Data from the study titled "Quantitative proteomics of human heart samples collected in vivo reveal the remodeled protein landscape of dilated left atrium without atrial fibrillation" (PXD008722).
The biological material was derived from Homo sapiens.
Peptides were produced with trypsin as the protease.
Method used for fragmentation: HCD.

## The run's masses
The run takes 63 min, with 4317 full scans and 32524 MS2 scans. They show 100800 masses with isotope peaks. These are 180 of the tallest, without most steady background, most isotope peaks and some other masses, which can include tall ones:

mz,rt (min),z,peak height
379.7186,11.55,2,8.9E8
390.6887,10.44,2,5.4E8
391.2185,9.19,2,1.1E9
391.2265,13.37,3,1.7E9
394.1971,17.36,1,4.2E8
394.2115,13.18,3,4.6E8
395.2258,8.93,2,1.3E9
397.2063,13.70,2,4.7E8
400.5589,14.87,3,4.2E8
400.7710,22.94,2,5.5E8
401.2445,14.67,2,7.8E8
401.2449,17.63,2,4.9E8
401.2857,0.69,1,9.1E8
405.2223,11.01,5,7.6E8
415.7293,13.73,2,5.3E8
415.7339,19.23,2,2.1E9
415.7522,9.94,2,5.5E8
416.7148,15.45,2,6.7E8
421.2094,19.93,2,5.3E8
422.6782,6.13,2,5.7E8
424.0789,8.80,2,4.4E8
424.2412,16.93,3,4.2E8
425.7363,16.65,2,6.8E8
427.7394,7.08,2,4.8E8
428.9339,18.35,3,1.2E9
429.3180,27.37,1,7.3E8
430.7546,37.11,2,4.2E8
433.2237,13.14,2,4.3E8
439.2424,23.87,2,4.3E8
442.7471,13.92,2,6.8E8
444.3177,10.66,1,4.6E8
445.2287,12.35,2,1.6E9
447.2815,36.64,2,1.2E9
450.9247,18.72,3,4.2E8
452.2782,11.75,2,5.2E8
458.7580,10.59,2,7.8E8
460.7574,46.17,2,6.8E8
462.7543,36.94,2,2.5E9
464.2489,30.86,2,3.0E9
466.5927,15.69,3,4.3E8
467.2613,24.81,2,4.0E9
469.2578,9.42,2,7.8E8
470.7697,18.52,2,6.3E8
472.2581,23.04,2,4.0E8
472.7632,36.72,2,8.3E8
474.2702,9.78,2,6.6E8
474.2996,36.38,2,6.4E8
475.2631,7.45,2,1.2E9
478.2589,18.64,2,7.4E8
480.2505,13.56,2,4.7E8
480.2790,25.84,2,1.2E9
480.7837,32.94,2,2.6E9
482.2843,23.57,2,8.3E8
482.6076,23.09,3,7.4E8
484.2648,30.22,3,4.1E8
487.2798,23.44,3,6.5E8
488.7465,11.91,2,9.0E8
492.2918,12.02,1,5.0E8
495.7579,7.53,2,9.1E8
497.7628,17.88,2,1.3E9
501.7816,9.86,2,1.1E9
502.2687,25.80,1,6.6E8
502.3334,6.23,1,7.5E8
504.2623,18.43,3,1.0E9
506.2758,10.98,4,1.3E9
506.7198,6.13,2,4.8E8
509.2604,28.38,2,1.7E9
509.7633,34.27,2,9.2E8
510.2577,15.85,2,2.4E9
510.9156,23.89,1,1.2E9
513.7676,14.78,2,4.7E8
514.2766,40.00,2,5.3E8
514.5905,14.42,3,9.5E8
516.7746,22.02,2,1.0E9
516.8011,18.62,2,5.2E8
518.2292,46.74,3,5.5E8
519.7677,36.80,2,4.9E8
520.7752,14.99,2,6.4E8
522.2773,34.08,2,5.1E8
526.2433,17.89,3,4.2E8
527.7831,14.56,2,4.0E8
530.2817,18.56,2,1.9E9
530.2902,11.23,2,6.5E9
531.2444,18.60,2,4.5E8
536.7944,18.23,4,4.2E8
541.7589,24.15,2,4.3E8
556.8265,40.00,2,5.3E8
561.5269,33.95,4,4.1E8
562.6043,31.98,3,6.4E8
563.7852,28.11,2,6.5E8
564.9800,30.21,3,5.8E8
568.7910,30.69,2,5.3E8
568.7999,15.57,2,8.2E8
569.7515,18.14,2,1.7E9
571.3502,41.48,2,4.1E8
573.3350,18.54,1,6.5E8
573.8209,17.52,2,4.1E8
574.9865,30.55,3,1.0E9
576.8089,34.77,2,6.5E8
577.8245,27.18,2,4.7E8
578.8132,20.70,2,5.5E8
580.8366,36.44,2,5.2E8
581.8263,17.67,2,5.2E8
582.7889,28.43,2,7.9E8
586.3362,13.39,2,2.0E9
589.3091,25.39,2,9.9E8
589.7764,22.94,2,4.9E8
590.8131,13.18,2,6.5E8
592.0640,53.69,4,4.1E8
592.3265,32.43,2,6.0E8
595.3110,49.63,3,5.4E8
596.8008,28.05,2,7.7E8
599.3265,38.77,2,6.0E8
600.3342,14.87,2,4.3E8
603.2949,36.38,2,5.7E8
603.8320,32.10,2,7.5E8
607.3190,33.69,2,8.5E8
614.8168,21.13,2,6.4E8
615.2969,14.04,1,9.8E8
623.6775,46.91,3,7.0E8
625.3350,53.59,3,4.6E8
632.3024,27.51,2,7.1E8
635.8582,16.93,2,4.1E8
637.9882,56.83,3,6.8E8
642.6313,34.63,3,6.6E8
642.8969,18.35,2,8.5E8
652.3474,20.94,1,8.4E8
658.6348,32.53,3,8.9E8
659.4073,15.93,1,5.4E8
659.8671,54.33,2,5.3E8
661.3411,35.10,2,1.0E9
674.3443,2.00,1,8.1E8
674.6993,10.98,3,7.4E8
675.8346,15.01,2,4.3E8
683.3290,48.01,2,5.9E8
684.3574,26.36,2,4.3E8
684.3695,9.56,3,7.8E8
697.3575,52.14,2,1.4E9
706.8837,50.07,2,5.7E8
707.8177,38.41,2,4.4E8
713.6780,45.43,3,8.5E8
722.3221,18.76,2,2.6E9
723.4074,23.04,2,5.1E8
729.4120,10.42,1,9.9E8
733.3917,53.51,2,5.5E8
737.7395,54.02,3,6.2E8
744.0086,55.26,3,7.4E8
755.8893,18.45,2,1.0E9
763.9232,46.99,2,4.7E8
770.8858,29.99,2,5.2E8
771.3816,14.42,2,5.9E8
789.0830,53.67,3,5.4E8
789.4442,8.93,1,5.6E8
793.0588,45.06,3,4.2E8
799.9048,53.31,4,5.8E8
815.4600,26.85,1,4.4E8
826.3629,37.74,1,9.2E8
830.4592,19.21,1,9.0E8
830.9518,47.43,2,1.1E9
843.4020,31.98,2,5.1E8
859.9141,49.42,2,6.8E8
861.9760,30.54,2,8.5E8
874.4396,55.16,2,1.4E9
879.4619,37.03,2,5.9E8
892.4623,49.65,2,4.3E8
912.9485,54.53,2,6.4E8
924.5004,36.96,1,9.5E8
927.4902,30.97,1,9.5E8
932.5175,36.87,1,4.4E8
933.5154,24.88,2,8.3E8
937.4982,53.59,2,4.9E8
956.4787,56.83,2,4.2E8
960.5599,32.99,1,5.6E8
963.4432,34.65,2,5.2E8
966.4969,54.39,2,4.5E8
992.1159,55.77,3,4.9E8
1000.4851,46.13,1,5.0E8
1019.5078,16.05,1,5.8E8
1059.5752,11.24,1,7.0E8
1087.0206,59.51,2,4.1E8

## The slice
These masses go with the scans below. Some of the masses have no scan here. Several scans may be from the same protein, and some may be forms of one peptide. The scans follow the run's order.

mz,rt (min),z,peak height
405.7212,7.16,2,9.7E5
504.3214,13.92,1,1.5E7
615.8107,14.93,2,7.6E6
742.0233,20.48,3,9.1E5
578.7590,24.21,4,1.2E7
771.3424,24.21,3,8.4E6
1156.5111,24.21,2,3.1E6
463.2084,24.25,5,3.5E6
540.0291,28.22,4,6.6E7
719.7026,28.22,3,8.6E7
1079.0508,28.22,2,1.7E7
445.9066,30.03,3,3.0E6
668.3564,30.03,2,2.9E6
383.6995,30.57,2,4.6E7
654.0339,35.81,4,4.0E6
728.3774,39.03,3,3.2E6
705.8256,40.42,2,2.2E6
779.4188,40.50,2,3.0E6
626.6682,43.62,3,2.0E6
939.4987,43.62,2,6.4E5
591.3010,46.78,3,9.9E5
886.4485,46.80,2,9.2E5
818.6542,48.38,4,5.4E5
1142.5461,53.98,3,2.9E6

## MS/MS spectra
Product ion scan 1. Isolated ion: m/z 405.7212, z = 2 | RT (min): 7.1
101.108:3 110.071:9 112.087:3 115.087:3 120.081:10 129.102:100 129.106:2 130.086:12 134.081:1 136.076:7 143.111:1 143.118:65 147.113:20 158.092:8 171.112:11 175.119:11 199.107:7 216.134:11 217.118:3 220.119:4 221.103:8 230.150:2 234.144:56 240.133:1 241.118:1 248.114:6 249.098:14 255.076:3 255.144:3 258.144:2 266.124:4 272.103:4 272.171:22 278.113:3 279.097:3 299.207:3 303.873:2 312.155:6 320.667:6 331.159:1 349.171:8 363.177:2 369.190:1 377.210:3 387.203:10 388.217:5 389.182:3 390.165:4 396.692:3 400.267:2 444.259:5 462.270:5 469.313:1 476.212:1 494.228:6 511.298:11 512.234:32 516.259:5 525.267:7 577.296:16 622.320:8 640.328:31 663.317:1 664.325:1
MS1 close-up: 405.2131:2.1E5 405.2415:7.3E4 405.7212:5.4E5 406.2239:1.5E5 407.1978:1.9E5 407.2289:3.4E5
Candidates, best first:
#1 GLKYDSK (prob. 99%)
Protein: Protein C3orf33 (C3orf33, Q6P1S2)
Peak labels: 101.108 immonium K; 129.102 y1-H2O; 130.086 y1-NH3; 136.076 immonium Y; 143.118 a2; 147.113 y1; 171.112 b2; 216.134 y2-H2O; 217.118 y2-NH3; 234.144 y2; 279.097 int YD; 299.207 b3; 312.155 y5-NH3++; 320.667 y5++; 331.159 y3-H2O; 349.171 y3; 377.210 y6++; 444.259 b4-H2O; 462.270 b4; 494.228 y4-H2O; 512.234 y4; 577.296 b5; 622.320 y5-H2O; 640.328 y5; 664.325 b6

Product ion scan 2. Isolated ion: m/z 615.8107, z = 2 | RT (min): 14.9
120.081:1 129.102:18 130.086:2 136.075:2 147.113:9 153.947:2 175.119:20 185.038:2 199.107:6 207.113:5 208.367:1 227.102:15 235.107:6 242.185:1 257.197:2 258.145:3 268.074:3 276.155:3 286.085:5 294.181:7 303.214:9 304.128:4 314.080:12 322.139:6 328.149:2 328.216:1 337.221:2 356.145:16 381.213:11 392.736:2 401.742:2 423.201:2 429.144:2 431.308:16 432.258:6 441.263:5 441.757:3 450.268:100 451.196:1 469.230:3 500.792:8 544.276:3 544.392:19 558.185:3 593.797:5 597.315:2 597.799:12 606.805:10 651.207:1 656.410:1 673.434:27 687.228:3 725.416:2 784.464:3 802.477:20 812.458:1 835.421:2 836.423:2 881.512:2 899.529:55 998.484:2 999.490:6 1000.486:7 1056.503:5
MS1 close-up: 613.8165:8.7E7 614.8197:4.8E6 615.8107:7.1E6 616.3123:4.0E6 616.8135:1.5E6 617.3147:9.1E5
Candidates, best first:
#1 C[Pyro-carbamidomethyl]STPEEIKKR (prob. 75%)
Protein: Destrin (DSTN, P60981), if the peptide is right
Peak labels: 175.119 y1; 199.107 int TP; 227.102 int PE; 242.185 int IK; 257.197 int KK; 303.214 y2; 314.080 b3-H2O; 328.149 int TPE; 328.216 y5-H2O++; 337.221 y5++; 356.145 int PEE; 392.736 y6-H2O++; 401.742 y6++; 429.144 b4; 431.308 y3; 441.263 y7-H2O++; 441.757 y7-NH3++; 450.268 y7++; 469.230 int PEEI; 500.792 y8++; 544.392 y4; 558.185 b5; 606.805 prec-H2O++; 656.410 y5-NH3; 673.434 y5; 687.228 b6; 725.416 int PEEIKK; 784.464 y6-H2O; 802.477 y6; 881.512 y7-H2O; 899.529 y7; 1056.503 b9

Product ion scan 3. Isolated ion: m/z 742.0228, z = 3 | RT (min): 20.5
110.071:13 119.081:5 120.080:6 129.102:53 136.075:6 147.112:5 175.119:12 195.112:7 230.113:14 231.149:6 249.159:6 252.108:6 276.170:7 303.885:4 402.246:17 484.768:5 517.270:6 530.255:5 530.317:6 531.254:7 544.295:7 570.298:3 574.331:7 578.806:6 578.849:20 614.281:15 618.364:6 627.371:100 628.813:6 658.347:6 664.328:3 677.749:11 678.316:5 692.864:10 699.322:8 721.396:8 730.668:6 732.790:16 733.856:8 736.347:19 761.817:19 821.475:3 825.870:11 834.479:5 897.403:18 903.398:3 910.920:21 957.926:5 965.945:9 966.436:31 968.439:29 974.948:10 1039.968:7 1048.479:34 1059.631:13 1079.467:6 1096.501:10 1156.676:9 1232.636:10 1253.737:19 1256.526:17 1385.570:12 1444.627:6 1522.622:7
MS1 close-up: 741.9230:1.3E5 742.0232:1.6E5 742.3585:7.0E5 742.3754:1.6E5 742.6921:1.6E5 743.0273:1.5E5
Candidates, best first:
#1 KFQGIKHEC[Carbamidomethyl]QAN[Ammonia-loss]GPEDLNR (prob. 70%)
Protein: Destrin (DSTN, P60981), if the peptide is right
Peak labels: 110.071 immonium H; 120.080 immonium F; 175.119 y1; 276.170 b2; 402.246 y3; 484.768 b8++; 517.270 y4; 574.331 b5; 628.813 b10++; 664.328 b11++; 699.322 y18+++; 736.347 prec-NH3+++; 761.817 y13++; 821.475 b7-H2O; 825.870 y14++; 897.403 y8; 903.398 b16-NH3++; 910.920 y16++; 965.945 y17-H2O++; 966.436 y17-NH3++; 968.439 y9; 974.948 y17++; 1039.968 y18-NH3++; 1048.479 y18++; 1079.467 y10-NH3; 1096.501 y10; 1256.526 y11; 1385.570 y12; 1522.622 y13

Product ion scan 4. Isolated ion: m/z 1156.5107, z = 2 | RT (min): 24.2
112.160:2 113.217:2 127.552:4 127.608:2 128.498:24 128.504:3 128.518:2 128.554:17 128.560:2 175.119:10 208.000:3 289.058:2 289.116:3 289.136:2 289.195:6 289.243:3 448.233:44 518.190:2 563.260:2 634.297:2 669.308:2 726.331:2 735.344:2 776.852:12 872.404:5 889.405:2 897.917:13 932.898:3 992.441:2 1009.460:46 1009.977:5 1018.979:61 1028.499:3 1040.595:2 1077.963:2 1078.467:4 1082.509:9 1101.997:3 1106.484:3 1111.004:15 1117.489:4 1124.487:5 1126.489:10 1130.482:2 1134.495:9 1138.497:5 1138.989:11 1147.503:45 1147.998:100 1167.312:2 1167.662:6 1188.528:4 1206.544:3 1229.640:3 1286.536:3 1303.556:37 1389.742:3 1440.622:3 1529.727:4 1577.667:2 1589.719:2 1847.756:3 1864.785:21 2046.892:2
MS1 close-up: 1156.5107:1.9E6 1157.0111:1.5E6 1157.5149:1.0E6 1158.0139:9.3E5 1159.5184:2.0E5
Candidates, best first:
#1 C[Carbamidomethyl]DLELETNGRDHHTADLC[Carbamidomethyl]R (prob. 99%)
Protein: Protein-glutamine gamma-glutamyltransferase 2 (TGM2, P21980)
Peak labels: 175.119 y1; 448.233 y3; 518.190 b4; 563.260 y4; 634.297 y5; 669.308 y11++; 726.331 y12++; 735.344 y6; 776.852 y13++; 872.404 y7; 889.405 y15-NH3++; 897.917 y15++; 932.898 b16++; 992.441 y8-NH3; 1009.460 y8; 1009.977 y17-H2O++; 1018.979 y17++; 1106.484 y9-H2O; 1124.487 y9; 1147.503 prec-H2O++; 1147.998 prec-NH3++; 1188.528 b10; 1286.536 b11-NH3; 1303.556 b11; 1440.622 b12; 1577.667 b13; 1847.756 b16-NH3; 1864.785 b16

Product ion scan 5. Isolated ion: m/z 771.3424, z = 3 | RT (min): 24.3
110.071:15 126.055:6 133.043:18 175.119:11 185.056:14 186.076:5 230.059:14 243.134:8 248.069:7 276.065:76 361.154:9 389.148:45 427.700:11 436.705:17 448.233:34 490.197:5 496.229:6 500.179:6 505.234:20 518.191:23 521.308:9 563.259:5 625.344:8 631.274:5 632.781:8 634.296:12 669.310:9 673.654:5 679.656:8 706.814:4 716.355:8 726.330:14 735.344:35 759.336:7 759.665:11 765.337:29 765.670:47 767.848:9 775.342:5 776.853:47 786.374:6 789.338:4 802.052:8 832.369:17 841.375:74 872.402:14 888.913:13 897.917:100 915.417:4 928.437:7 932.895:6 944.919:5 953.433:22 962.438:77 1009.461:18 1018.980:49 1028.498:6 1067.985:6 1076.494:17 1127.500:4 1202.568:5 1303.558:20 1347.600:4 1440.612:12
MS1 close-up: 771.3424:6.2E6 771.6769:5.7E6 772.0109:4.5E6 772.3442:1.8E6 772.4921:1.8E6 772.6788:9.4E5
The same neutral mass as scan 4, at another charge and at about the same time. The peaks in common include scan 4's y6, y7, y8, y11++, y12++, y13++, y15++ and y17++.
Candidates, best first:
#1 C[Carbamidomethyl]DLELETNGRDHHTADLC[Carbamidomethyl]R (prob. 99%)
Protein: Protein-glutamine gamma-glutamyltransferase 2 (TGM2, P21980)
Peak labels: 110.071 immonium H; 133.043 a1; 175.119 y1; 243.134 int LE; 248.069 a2; 276.065 b2; 361.154 a3; 389.148 b3; 427.700 y7-H2O++; 436.705 y7++; 448.233 y3; 490.197 a4; 496.229 y8-H2O++; 500.179 b4-H2O; 505.234 y8++; 518.191 b4; 563.259 y4; 631.274 b5; 634.296 y5; 669.310 y11++; 679.656 y17+++; 726.330 y12++; 735.344 y6; 765.337 prec-H2O+++; 765.670 prec-NH3+++; 767.848 y13-H2O++; 776.853 y13++; 789.338 b13++; 832.369 y14-H2O++; 841.375 y14++; 872.402 y7; 888.913 y15-H2O++; 897.917 y15++; 932.895 b16++; 953.433 y16-H2O++; 962.438 y16++; 1009.461 y8; 1018.980 y17++; 1067.985 y18-NH3++; 1076.494 y18++; 1303.558 b11; 1440.612 b12

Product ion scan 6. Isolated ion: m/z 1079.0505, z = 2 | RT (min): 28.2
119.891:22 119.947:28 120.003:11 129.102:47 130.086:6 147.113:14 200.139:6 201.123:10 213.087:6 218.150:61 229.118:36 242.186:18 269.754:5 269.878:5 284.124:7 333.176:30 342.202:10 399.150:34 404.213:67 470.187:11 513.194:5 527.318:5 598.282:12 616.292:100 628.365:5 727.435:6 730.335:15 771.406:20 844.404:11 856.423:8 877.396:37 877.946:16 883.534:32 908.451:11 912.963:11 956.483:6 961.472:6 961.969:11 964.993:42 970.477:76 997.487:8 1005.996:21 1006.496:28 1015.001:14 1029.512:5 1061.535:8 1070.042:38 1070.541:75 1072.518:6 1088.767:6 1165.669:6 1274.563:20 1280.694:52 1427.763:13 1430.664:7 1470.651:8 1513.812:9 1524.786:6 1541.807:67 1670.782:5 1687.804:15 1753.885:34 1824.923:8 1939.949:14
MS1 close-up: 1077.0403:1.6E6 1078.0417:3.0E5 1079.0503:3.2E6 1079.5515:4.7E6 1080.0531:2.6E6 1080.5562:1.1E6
Candidates, best first:
#1 VELKGTVRPANDFNPDADAK (prob. 99%)
Protein: Annexin A6 (ANXA6, P08133)
Peak labels: 129.102 y1-H2O; 130.086 y1-NH3; 147.113 y1; 200.139 y2-H2O; 201.123 a2; 213.087 int PD; 218.150 y2; 229.118 b2; 242.186 int LK; 284.124 int PDA; 333.176 y3; 342.202 b3; 399.150 int PDAD; 404.213 y4; 470.187 int PDADA; 527.318 b5; 598.282 y6-H2O; 616.292 y6; 628.365 b6; 727.435 b7; 730.335 y7; 771.406 b14++; 844.404 y16++; 877.396 y8; 883.534 b8; 908.451 y17++; 912.963 b17++; 956.483 y18-NH3++; 961.472 b18-H2O++; 961.969 b18-NH3++; 964.993 y18++; 970.477 b18++; 997.487 b19-NH3++; 1005.996 b19++; 1006.496 b19++ iso1; 1029.512 y19++; 1070.042 prec-H2O++; 1070.541 prec-NH3++; 1165.669 b11; 1274.563 y12; 1280.694 b12; 1427.763 b13; 1430.664 y13; 1513.812 a14; 1524.786 b14-NH3; 1541.807 b14; 1670.782 y16-NH3; 1687.804 y16; 1753.885 b16; 1824.923 b17; 1939.949 b18

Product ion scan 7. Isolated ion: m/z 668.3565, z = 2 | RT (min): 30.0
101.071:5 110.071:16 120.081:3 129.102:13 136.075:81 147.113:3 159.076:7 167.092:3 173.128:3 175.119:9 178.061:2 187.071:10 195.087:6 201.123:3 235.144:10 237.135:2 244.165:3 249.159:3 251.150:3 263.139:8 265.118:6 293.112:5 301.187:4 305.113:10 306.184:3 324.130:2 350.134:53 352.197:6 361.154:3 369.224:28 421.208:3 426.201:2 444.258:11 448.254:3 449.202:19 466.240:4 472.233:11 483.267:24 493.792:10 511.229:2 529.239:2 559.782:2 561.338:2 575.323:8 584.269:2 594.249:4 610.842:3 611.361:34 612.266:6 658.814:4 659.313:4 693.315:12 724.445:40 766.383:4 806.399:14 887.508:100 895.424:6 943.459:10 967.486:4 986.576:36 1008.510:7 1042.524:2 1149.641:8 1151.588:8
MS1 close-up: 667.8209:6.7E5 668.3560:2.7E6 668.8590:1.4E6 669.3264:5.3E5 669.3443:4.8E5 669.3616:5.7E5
Candidates, best first:
#1 DAYVYLKNPPR (prob. 99%)
Protein: MICOS complex subunit MIC27 (APOOL, Q6UXV4)
Peak labels: 136.075 immonium Y; 159.076 a2; 175.119 y1; 187.071 b2; 235.144 int YV-CO; 263.139 int YV; 306.184 y5++; 350.134 b3; 352.197 y3-NH3; 369.224 y3; 421.208 a4; 426.201 int YVY; 444.258 y7++; 449.202 b4; 466.240 y4-NH3; 483.267 y4; 493.792 y8++; 575.323 y9++; 584.269 a5; 594.249 b5-H2O; 610.842 y10++; 611.361 y5; 612.266 b5; 724.445 y6; 887.508 y7; 967.486 b8; 986.576 y8; 1149.641 y9

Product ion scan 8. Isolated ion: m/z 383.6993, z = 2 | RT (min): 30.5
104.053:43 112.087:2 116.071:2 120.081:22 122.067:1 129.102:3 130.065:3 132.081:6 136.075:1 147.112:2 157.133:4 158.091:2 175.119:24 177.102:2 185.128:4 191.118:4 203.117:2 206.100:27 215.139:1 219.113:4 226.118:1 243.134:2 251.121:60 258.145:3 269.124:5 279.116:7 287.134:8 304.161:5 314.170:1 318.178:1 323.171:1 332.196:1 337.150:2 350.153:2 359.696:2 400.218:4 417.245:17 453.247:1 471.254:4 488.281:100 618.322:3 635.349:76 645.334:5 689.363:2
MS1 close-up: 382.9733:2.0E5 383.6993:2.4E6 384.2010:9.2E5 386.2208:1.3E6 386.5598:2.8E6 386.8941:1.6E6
Candidates, best first: no reliable match

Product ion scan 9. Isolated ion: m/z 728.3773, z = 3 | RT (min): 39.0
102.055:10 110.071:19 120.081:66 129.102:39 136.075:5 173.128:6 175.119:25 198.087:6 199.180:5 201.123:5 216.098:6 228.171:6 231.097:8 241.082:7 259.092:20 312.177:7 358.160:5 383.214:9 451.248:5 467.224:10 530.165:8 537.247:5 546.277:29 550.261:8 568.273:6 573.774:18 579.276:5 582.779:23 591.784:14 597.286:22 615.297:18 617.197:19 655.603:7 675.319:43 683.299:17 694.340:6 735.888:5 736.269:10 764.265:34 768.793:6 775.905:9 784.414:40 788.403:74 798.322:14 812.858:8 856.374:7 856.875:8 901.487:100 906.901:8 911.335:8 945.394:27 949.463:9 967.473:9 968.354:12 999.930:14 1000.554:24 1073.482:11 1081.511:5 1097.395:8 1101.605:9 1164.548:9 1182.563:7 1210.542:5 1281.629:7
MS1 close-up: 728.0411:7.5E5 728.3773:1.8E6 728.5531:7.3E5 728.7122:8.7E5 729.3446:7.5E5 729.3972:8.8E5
Candidates, best first:
#1 EEVKEPPGTNTVILEYAHR with an M+1 precursor (prob. 99%)
Protein: Small membrane A-kinase anchor protein (C2orf88, Q9BSF0)
Peak labels: 102.055 a1; 110.071 immonium H; 136.075 immonium Y; 173.128 int TV-CO; 175.119 y1; 198.087 int TN-H2O; 201.123 int TV; 216.098 int TN; 228.171 int VK; 231.097 a2; 241.082 b2-H2O; 259.092 b2; 312.177 y2; 358.160 b3; 383.214 y3; 451.248 y7++; 467.224 int PPGTN; 546.277 y4; 568.273 int PPGTNT; 582.779 b11-H2O++; 591.784 b11++; 597.286 b5-H2O; 615.297 b5; 675.319 y5; 694.340 b6-H2O; 735.888 y13++; 775.905 y14-NH3++; 784.414 y14++; 788.403 y6; 901.487 y7; 949.463 b9-H2O; 967.473 b9; 1000.554 y8; 1081.511 b10; 1101.605 y9; 1164.548 b11-H2O; 1182.563 b11; 1281.629 b12

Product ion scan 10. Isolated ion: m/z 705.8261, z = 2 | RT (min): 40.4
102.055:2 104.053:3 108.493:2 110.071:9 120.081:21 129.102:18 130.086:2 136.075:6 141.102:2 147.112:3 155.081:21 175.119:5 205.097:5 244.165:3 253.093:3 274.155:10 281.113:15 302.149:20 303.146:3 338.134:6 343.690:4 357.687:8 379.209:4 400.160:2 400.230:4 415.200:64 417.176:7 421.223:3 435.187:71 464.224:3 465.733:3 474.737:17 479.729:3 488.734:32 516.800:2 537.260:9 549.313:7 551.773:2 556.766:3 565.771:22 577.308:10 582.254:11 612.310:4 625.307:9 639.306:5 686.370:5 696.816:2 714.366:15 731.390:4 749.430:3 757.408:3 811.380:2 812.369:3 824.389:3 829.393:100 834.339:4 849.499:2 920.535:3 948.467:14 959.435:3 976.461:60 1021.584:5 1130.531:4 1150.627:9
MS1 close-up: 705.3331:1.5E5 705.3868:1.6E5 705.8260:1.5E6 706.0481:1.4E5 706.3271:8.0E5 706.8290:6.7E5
Candidates, best first:
#1 YRGSIHDFPGFD (prob. 99%)
Protein: Annexin A6 (ANXA6, P08133)
Peak labels: 110.071 immonium H; 120.081 immonium F; 136.075 immonium Y; 155.081 int PG; 205.097 int GF; 253.093 int HD; 281.113 y2; 302.149 int FPG; 303.146 b2-NH3; 338.134 y3; 357.687 b6++; 400.160 int HDF; 415.200 b7++; 417.176 y4-H2O; 435.187 y4; 464.224 b4; 479.729 b8-H2O++; 488.734 b8++; 537.260 b9++; 549.313 a5; 556.766 b10-H2O++; 565.771 b10++; 577.308 b5; 582.254 y5; 639.306 b11++; 686.370 a6; 696.816 prec-H2O++; 714.366 b6; 811.380 b7-H2O; 812.369 b7-NH3; 829.393 b7; 834.339 y7; 948.467 a8; 959.435 b8-NH3; 976.461 b8; 1130.531 b10

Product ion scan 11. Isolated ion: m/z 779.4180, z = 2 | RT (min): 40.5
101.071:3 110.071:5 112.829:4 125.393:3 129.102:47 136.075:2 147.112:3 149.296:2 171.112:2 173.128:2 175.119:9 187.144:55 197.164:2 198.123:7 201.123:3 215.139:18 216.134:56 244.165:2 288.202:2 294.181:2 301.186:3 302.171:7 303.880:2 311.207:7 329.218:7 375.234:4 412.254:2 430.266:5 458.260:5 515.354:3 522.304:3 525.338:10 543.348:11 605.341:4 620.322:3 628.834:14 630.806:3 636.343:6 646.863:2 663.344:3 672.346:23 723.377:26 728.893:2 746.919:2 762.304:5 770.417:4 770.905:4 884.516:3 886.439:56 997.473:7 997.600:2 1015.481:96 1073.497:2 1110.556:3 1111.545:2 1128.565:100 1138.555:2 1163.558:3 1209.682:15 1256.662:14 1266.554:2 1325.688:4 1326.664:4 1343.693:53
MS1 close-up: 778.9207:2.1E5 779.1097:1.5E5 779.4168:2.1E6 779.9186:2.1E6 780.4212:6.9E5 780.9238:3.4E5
Candidates, best first:
#1 TISKLEYSNFSIR (prob. 99%)
Protein: Acylphosphatase-2 (ACYP2, P14621)
Peak labels: 136.075 immonium Y; 173.128 int IS-CO; 175.119 y1; 187.144 a2; 198.123 int SK-H2O; 201.123 int IS; 215.139 b2; 216.134 int SK; 288.202 y2; 302.171 b3; 311.207 int ISK-H2O; 329.218 int ISK; 375.234 y3; 412.254 b4-H2O; 430.266 b4; 458.260 int SKLE; 515.354 a5; 522.304 y4; 525.338 b5-H2O; 543.348 b5; 620.322 y10-NH3++; 628.834 y10++; 636.343 y5; 663.344 y11-H2O++; 672.346 y11++; 723.377 y6; 728.893 y12++; 770.417 prec-H2O++; 770.905 prec-NH3++; 886.439 y7; 997.473 y8-H2O; 1015.481 y8; 1110.556 y9-H2O; 1111.545 y9-NH3; 1128.565 y9; 1256.662 y10; 1325.688 y11-H2O; 1326.664 y11-NH3; 1343.693 y11

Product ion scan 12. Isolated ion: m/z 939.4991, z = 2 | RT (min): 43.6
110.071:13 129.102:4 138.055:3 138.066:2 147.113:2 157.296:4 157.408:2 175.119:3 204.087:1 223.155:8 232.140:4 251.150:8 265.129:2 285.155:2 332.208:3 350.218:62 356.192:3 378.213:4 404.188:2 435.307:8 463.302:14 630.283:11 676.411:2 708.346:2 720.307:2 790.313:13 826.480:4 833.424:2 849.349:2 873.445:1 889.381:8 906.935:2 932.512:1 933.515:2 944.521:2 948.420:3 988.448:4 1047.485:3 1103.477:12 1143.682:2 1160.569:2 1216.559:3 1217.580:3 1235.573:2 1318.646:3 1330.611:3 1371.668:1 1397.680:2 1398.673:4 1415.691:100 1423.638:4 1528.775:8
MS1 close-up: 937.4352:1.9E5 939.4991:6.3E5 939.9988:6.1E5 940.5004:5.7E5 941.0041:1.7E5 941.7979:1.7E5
Candidates, best first:
#1 LVHIPTGLVVEC[Carbamidomethyl]QQER (prob. 99%)
Protein: Peptide chain release factor 1, mitochondrial (MTRF1, O75570)
Peak labels: 110.071 immonium H; 175.119 y1; 223.155 int HI-CO; 251.150 int HI; 332.208 b3-H2O; 350.218 b3; 435.307 a4; 463.302 b4; 708.346 y12++; 720.307 y5; 833.424 y14++; 849.349 y6; 948.420 y7; 1047.485 y8; 1160.569 y9; 1217.580 y10; 1318.646 y11; 1397.680 y12-H2O; 1398.673 y12-NH3; 1415.691 y12; 1528.775 y13

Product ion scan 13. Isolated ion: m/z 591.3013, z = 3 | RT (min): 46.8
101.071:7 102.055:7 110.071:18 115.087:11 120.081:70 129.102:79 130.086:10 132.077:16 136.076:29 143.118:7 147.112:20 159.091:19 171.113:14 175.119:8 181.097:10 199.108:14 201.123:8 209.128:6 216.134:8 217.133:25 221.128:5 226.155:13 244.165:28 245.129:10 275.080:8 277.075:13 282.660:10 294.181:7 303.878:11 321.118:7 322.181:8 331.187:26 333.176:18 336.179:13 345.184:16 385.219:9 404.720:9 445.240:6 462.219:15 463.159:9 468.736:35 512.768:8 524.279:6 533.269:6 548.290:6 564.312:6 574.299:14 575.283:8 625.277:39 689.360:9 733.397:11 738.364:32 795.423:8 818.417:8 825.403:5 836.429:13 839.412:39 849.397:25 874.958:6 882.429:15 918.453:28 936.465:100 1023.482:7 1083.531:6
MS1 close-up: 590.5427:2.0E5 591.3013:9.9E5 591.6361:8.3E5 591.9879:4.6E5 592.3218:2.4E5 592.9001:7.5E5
Candidates, best first:
#1 SKQTFPFPTIYEGEK (prob. 99%)
Protein: Small membrane A-kinase anchor protein (C2orf88, Q9BSF0)
Peak labels: 101.071 immonium Q; 102.055 immonium E; 120.081 immonium F; 129.102 y1-H2O; 130.086 y1-NH3; 136.076 immonium Y; 147.112 y1; 199.108 b2-NH3; 216.134 b2; 217.133 int FP-CO; 245.129 int FP; 333.176 y3; 336.179 b6-H2O++; 345.184 b6++; 445.240 b4; 462.219 y4; 468.736 y8++; 533.269 y9-H2O++; 574.299 b5-H2O; 575.283 b5-NH3; 625.277 y5; 689.360 b6; 738.364 y6; 818.417 b7-H2O; 836.429 b7; 839.412 y7; 918.453 y8-H2O; 936.465 y8; 1083.531 y9

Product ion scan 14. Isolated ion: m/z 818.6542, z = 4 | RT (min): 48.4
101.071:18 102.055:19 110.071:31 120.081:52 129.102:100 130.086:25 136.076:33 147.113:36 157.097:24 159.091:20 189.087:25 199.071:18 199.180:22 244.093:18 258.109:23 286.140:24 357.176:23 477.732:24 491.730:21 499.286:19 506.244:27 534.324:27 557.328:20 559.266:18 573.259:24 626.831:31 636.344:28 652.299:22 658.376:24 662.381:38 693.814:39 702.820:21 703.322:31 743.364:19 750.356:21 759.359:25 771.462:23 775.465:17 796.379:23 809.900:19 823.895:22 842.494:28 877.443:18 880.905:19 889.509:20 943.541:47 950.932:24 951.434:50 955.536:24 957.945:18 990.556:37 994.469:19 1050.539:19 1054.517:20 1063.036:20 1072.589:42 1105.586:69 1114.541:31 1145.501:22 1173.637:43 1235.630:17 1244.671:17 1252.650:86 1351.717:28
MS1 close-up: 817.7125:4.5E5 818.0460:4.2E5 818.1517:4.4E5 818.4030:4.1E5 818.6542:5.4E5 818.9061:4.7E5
Candidates, best first:
#1 KGDVVHC[Carbamidomethyl]WYTGTLQDGTVFDTNIQTSAKK with an M+2 precursor (prob. 99%)
Protein: Peptidyl-prolyl cis-trans isomerase FKBP3 (FKBP3, Q00688)
Peak labels: 101.071 immonium Q; 110.071 immonium H; 120.081 immonium F; 129.102 y1-H2O; 130.086 y1-NH3; 136.076 immonium Y; 147.113 y1; 159.091 immonium W; 189.087 int TS; 244.093 int QD; 357.176 int LQD; 491.730 b8++; 499.286 b5; 534.324 y5; 573.259 b9++; 626.831 y11++; 636.344 b6; 652.299 b11++; 662.381 y6; 693.814 b12-H2O++; 702.820 b12++; 703.322 b12++ iso1; 750.356 b13-H2O++; 759.359 b13++; 775.465 y7; 796.379 b7; 880.905 b15++; 889.509 y8; 950.932 b17-H2O++; 951.434 b17-NH3++; 990.556 y9; 1054.517 y20-NH3++; 1063.036 y20++; 1105.586 y10; 1235.630 y11-NH3; 1252.650 y11; 1351.717 y12

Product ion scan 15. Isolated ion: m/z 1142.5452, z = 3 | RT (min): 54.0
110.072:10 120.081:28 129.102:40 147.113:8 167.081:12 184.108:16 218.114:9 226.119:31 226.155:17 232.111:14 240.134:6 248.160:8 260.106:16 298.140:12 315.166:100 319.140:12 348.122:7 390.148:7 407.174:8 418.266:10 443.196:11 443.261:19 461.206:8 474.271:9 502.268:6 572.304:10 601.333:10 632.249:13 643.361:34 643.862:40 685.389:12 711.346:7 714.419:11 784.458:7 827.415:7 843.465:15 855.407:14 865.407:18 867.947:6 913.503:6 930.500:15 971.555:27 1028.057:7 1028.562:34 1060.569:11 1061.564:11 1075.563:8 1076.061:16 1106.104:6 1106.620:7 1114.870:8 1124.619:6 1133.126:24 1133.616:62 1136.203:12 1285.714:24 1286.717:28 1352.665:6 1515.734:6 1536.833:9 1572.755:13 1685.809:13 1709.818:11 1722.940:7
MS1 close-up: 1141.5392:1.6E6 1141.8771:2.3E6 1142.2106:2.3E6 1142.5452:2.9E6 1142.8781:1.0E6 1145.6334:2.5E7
Candidates, best first:
#1 QMFGNADM[Oxidation]NTFPTFKFEDPKFEVIEKPQA with an M+3 precursor (prob. 90%)
Protein: ATP synthase peripheral stalk subunit F6, mitochondrial (ATP5PF, P18859)
Peak labels: 120.081 immonium F; 218.114 y2; 232.111 a2; 260.106 b2; 298.140 y3-NH3; 315.166 y3; 319.140 int FGN; 390.148 b3-NH3; 407.174 b3; 443.261 y4; 474.271 int PTFK; 502.268 int PKFE; 572.304 y5; 601.333 int PKFEV; 632.249 b6-NH3; 643.361 y11++; 643.862 y11++ iso1; 685.389 y6; 714.419 int PKFEVI; 784.458 y7; 913.503 y8; 1060.569 y9; 1061.564 y9 iso1; 1075.563 y18++; 1076.061 y18++ iso1; 1285.714 y11; 1286.717 y11 iso1

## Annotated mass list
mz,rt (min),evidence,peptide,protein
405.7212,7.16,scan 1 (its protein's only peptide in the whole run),GLKYDSK,C3orf33 (rests on one peptide)
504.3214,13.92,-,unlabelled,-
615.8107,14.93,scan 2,C[Pyro-carbamidomethyl]STPEEIKKR (uncertain),"DSTN, if the peptide is right"
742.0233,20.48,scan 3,KFQGIKHEC[Carbamidomethyl]QAN[Ammonia-loss]GPEDLNR (uncertain),"DSTN, if the peptide is right"
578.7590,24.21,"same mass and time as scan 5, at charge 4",C[Carbamidomethyl]DLELETNGRDHHTADLC[Carbamidomethyl]R,TGM2
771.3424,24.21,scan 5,C[Carbamidomethyl]DLELETNGRDHHTADLC[Carbamidomethyl]R,TGM2
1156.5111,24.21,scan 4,C[Carbamidomethyl]DLELETNGRDHHTADLC[Carbamidomethyl]R,TGM2
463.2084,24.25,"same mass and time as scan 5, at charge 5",C[Carbamidomethyl]DLELETNGRDHHTADLC[Carbamidomethyl]R,TGM2
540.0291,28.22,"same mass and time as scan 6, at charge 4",VELKGTVRPANDFNPDADAK,ANXA6
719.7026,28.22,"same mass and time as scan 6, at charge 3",VELKGTVRPANDFNPDADAK,ANXA6
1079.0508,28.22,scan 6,VELKGTVRPANDFNPDADAK,ANXA6
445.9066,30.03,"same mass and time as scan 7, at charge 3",DAYVYLKNPPR,APOOL
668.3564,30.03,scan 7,DAYVYLKNPPR,APOOL
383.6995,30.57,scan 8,unlabelled,-
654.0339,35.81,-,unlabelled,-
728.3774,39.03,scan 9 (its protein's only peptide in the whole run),EEVKEPPGTNTVILEYAHR with an M+1 precursor,C2orf88 (rests on one peptide)
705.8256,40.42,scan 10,YRGSIHDFPGFD,ANXA6
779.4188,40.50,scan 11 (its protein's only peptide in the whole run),TISKLEYSNFSIR,ACYP2 (rests on one peptide)
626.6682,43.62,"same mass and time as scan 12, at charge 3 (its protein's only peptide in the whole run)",LVHIPTGLVVEC[Carbamidomethyl]QQER,MTRF1 (rests on one peptide)
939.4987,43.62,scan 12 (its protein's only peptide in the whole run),LVHIPTGLVVEC[Carbamidomethyl]QQER,MTRF1 (rests on one peptide)
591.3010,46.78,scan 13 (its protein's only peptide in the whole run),SKQTFPFPTIYEGEK,C2orf88 (rests on one peptide)
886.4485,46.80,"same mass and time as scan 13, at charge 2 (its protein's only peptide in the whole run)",SKQTFPFPTIYEGEK,C2orf88 (rests on one peptide)
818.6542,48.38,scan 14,KGDVVHC[Carbamidomethyl]WYTGTLQDGTVFDTNIQTSAKK with an M+2 precursor,FKBP3
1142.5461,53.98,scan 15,QMFGNADM[Oxidation]NTFPTFKFEDPKFEVIEKPQA with an M+3 precursor,ATP5PF

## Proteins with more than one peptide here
- Scans 6 and 10: 2 peptides of Annexin A6 (ANXA6, P08133). These scans cover residues 10-21 and 351-370 of its 673 residues.
- Scans 9 and 13: 2 peptides of Small membrane A-kinase anchor protein (C2orf88, Q9BSF0). These scans cover residues 6-20 and 46-64 of its 95 residues.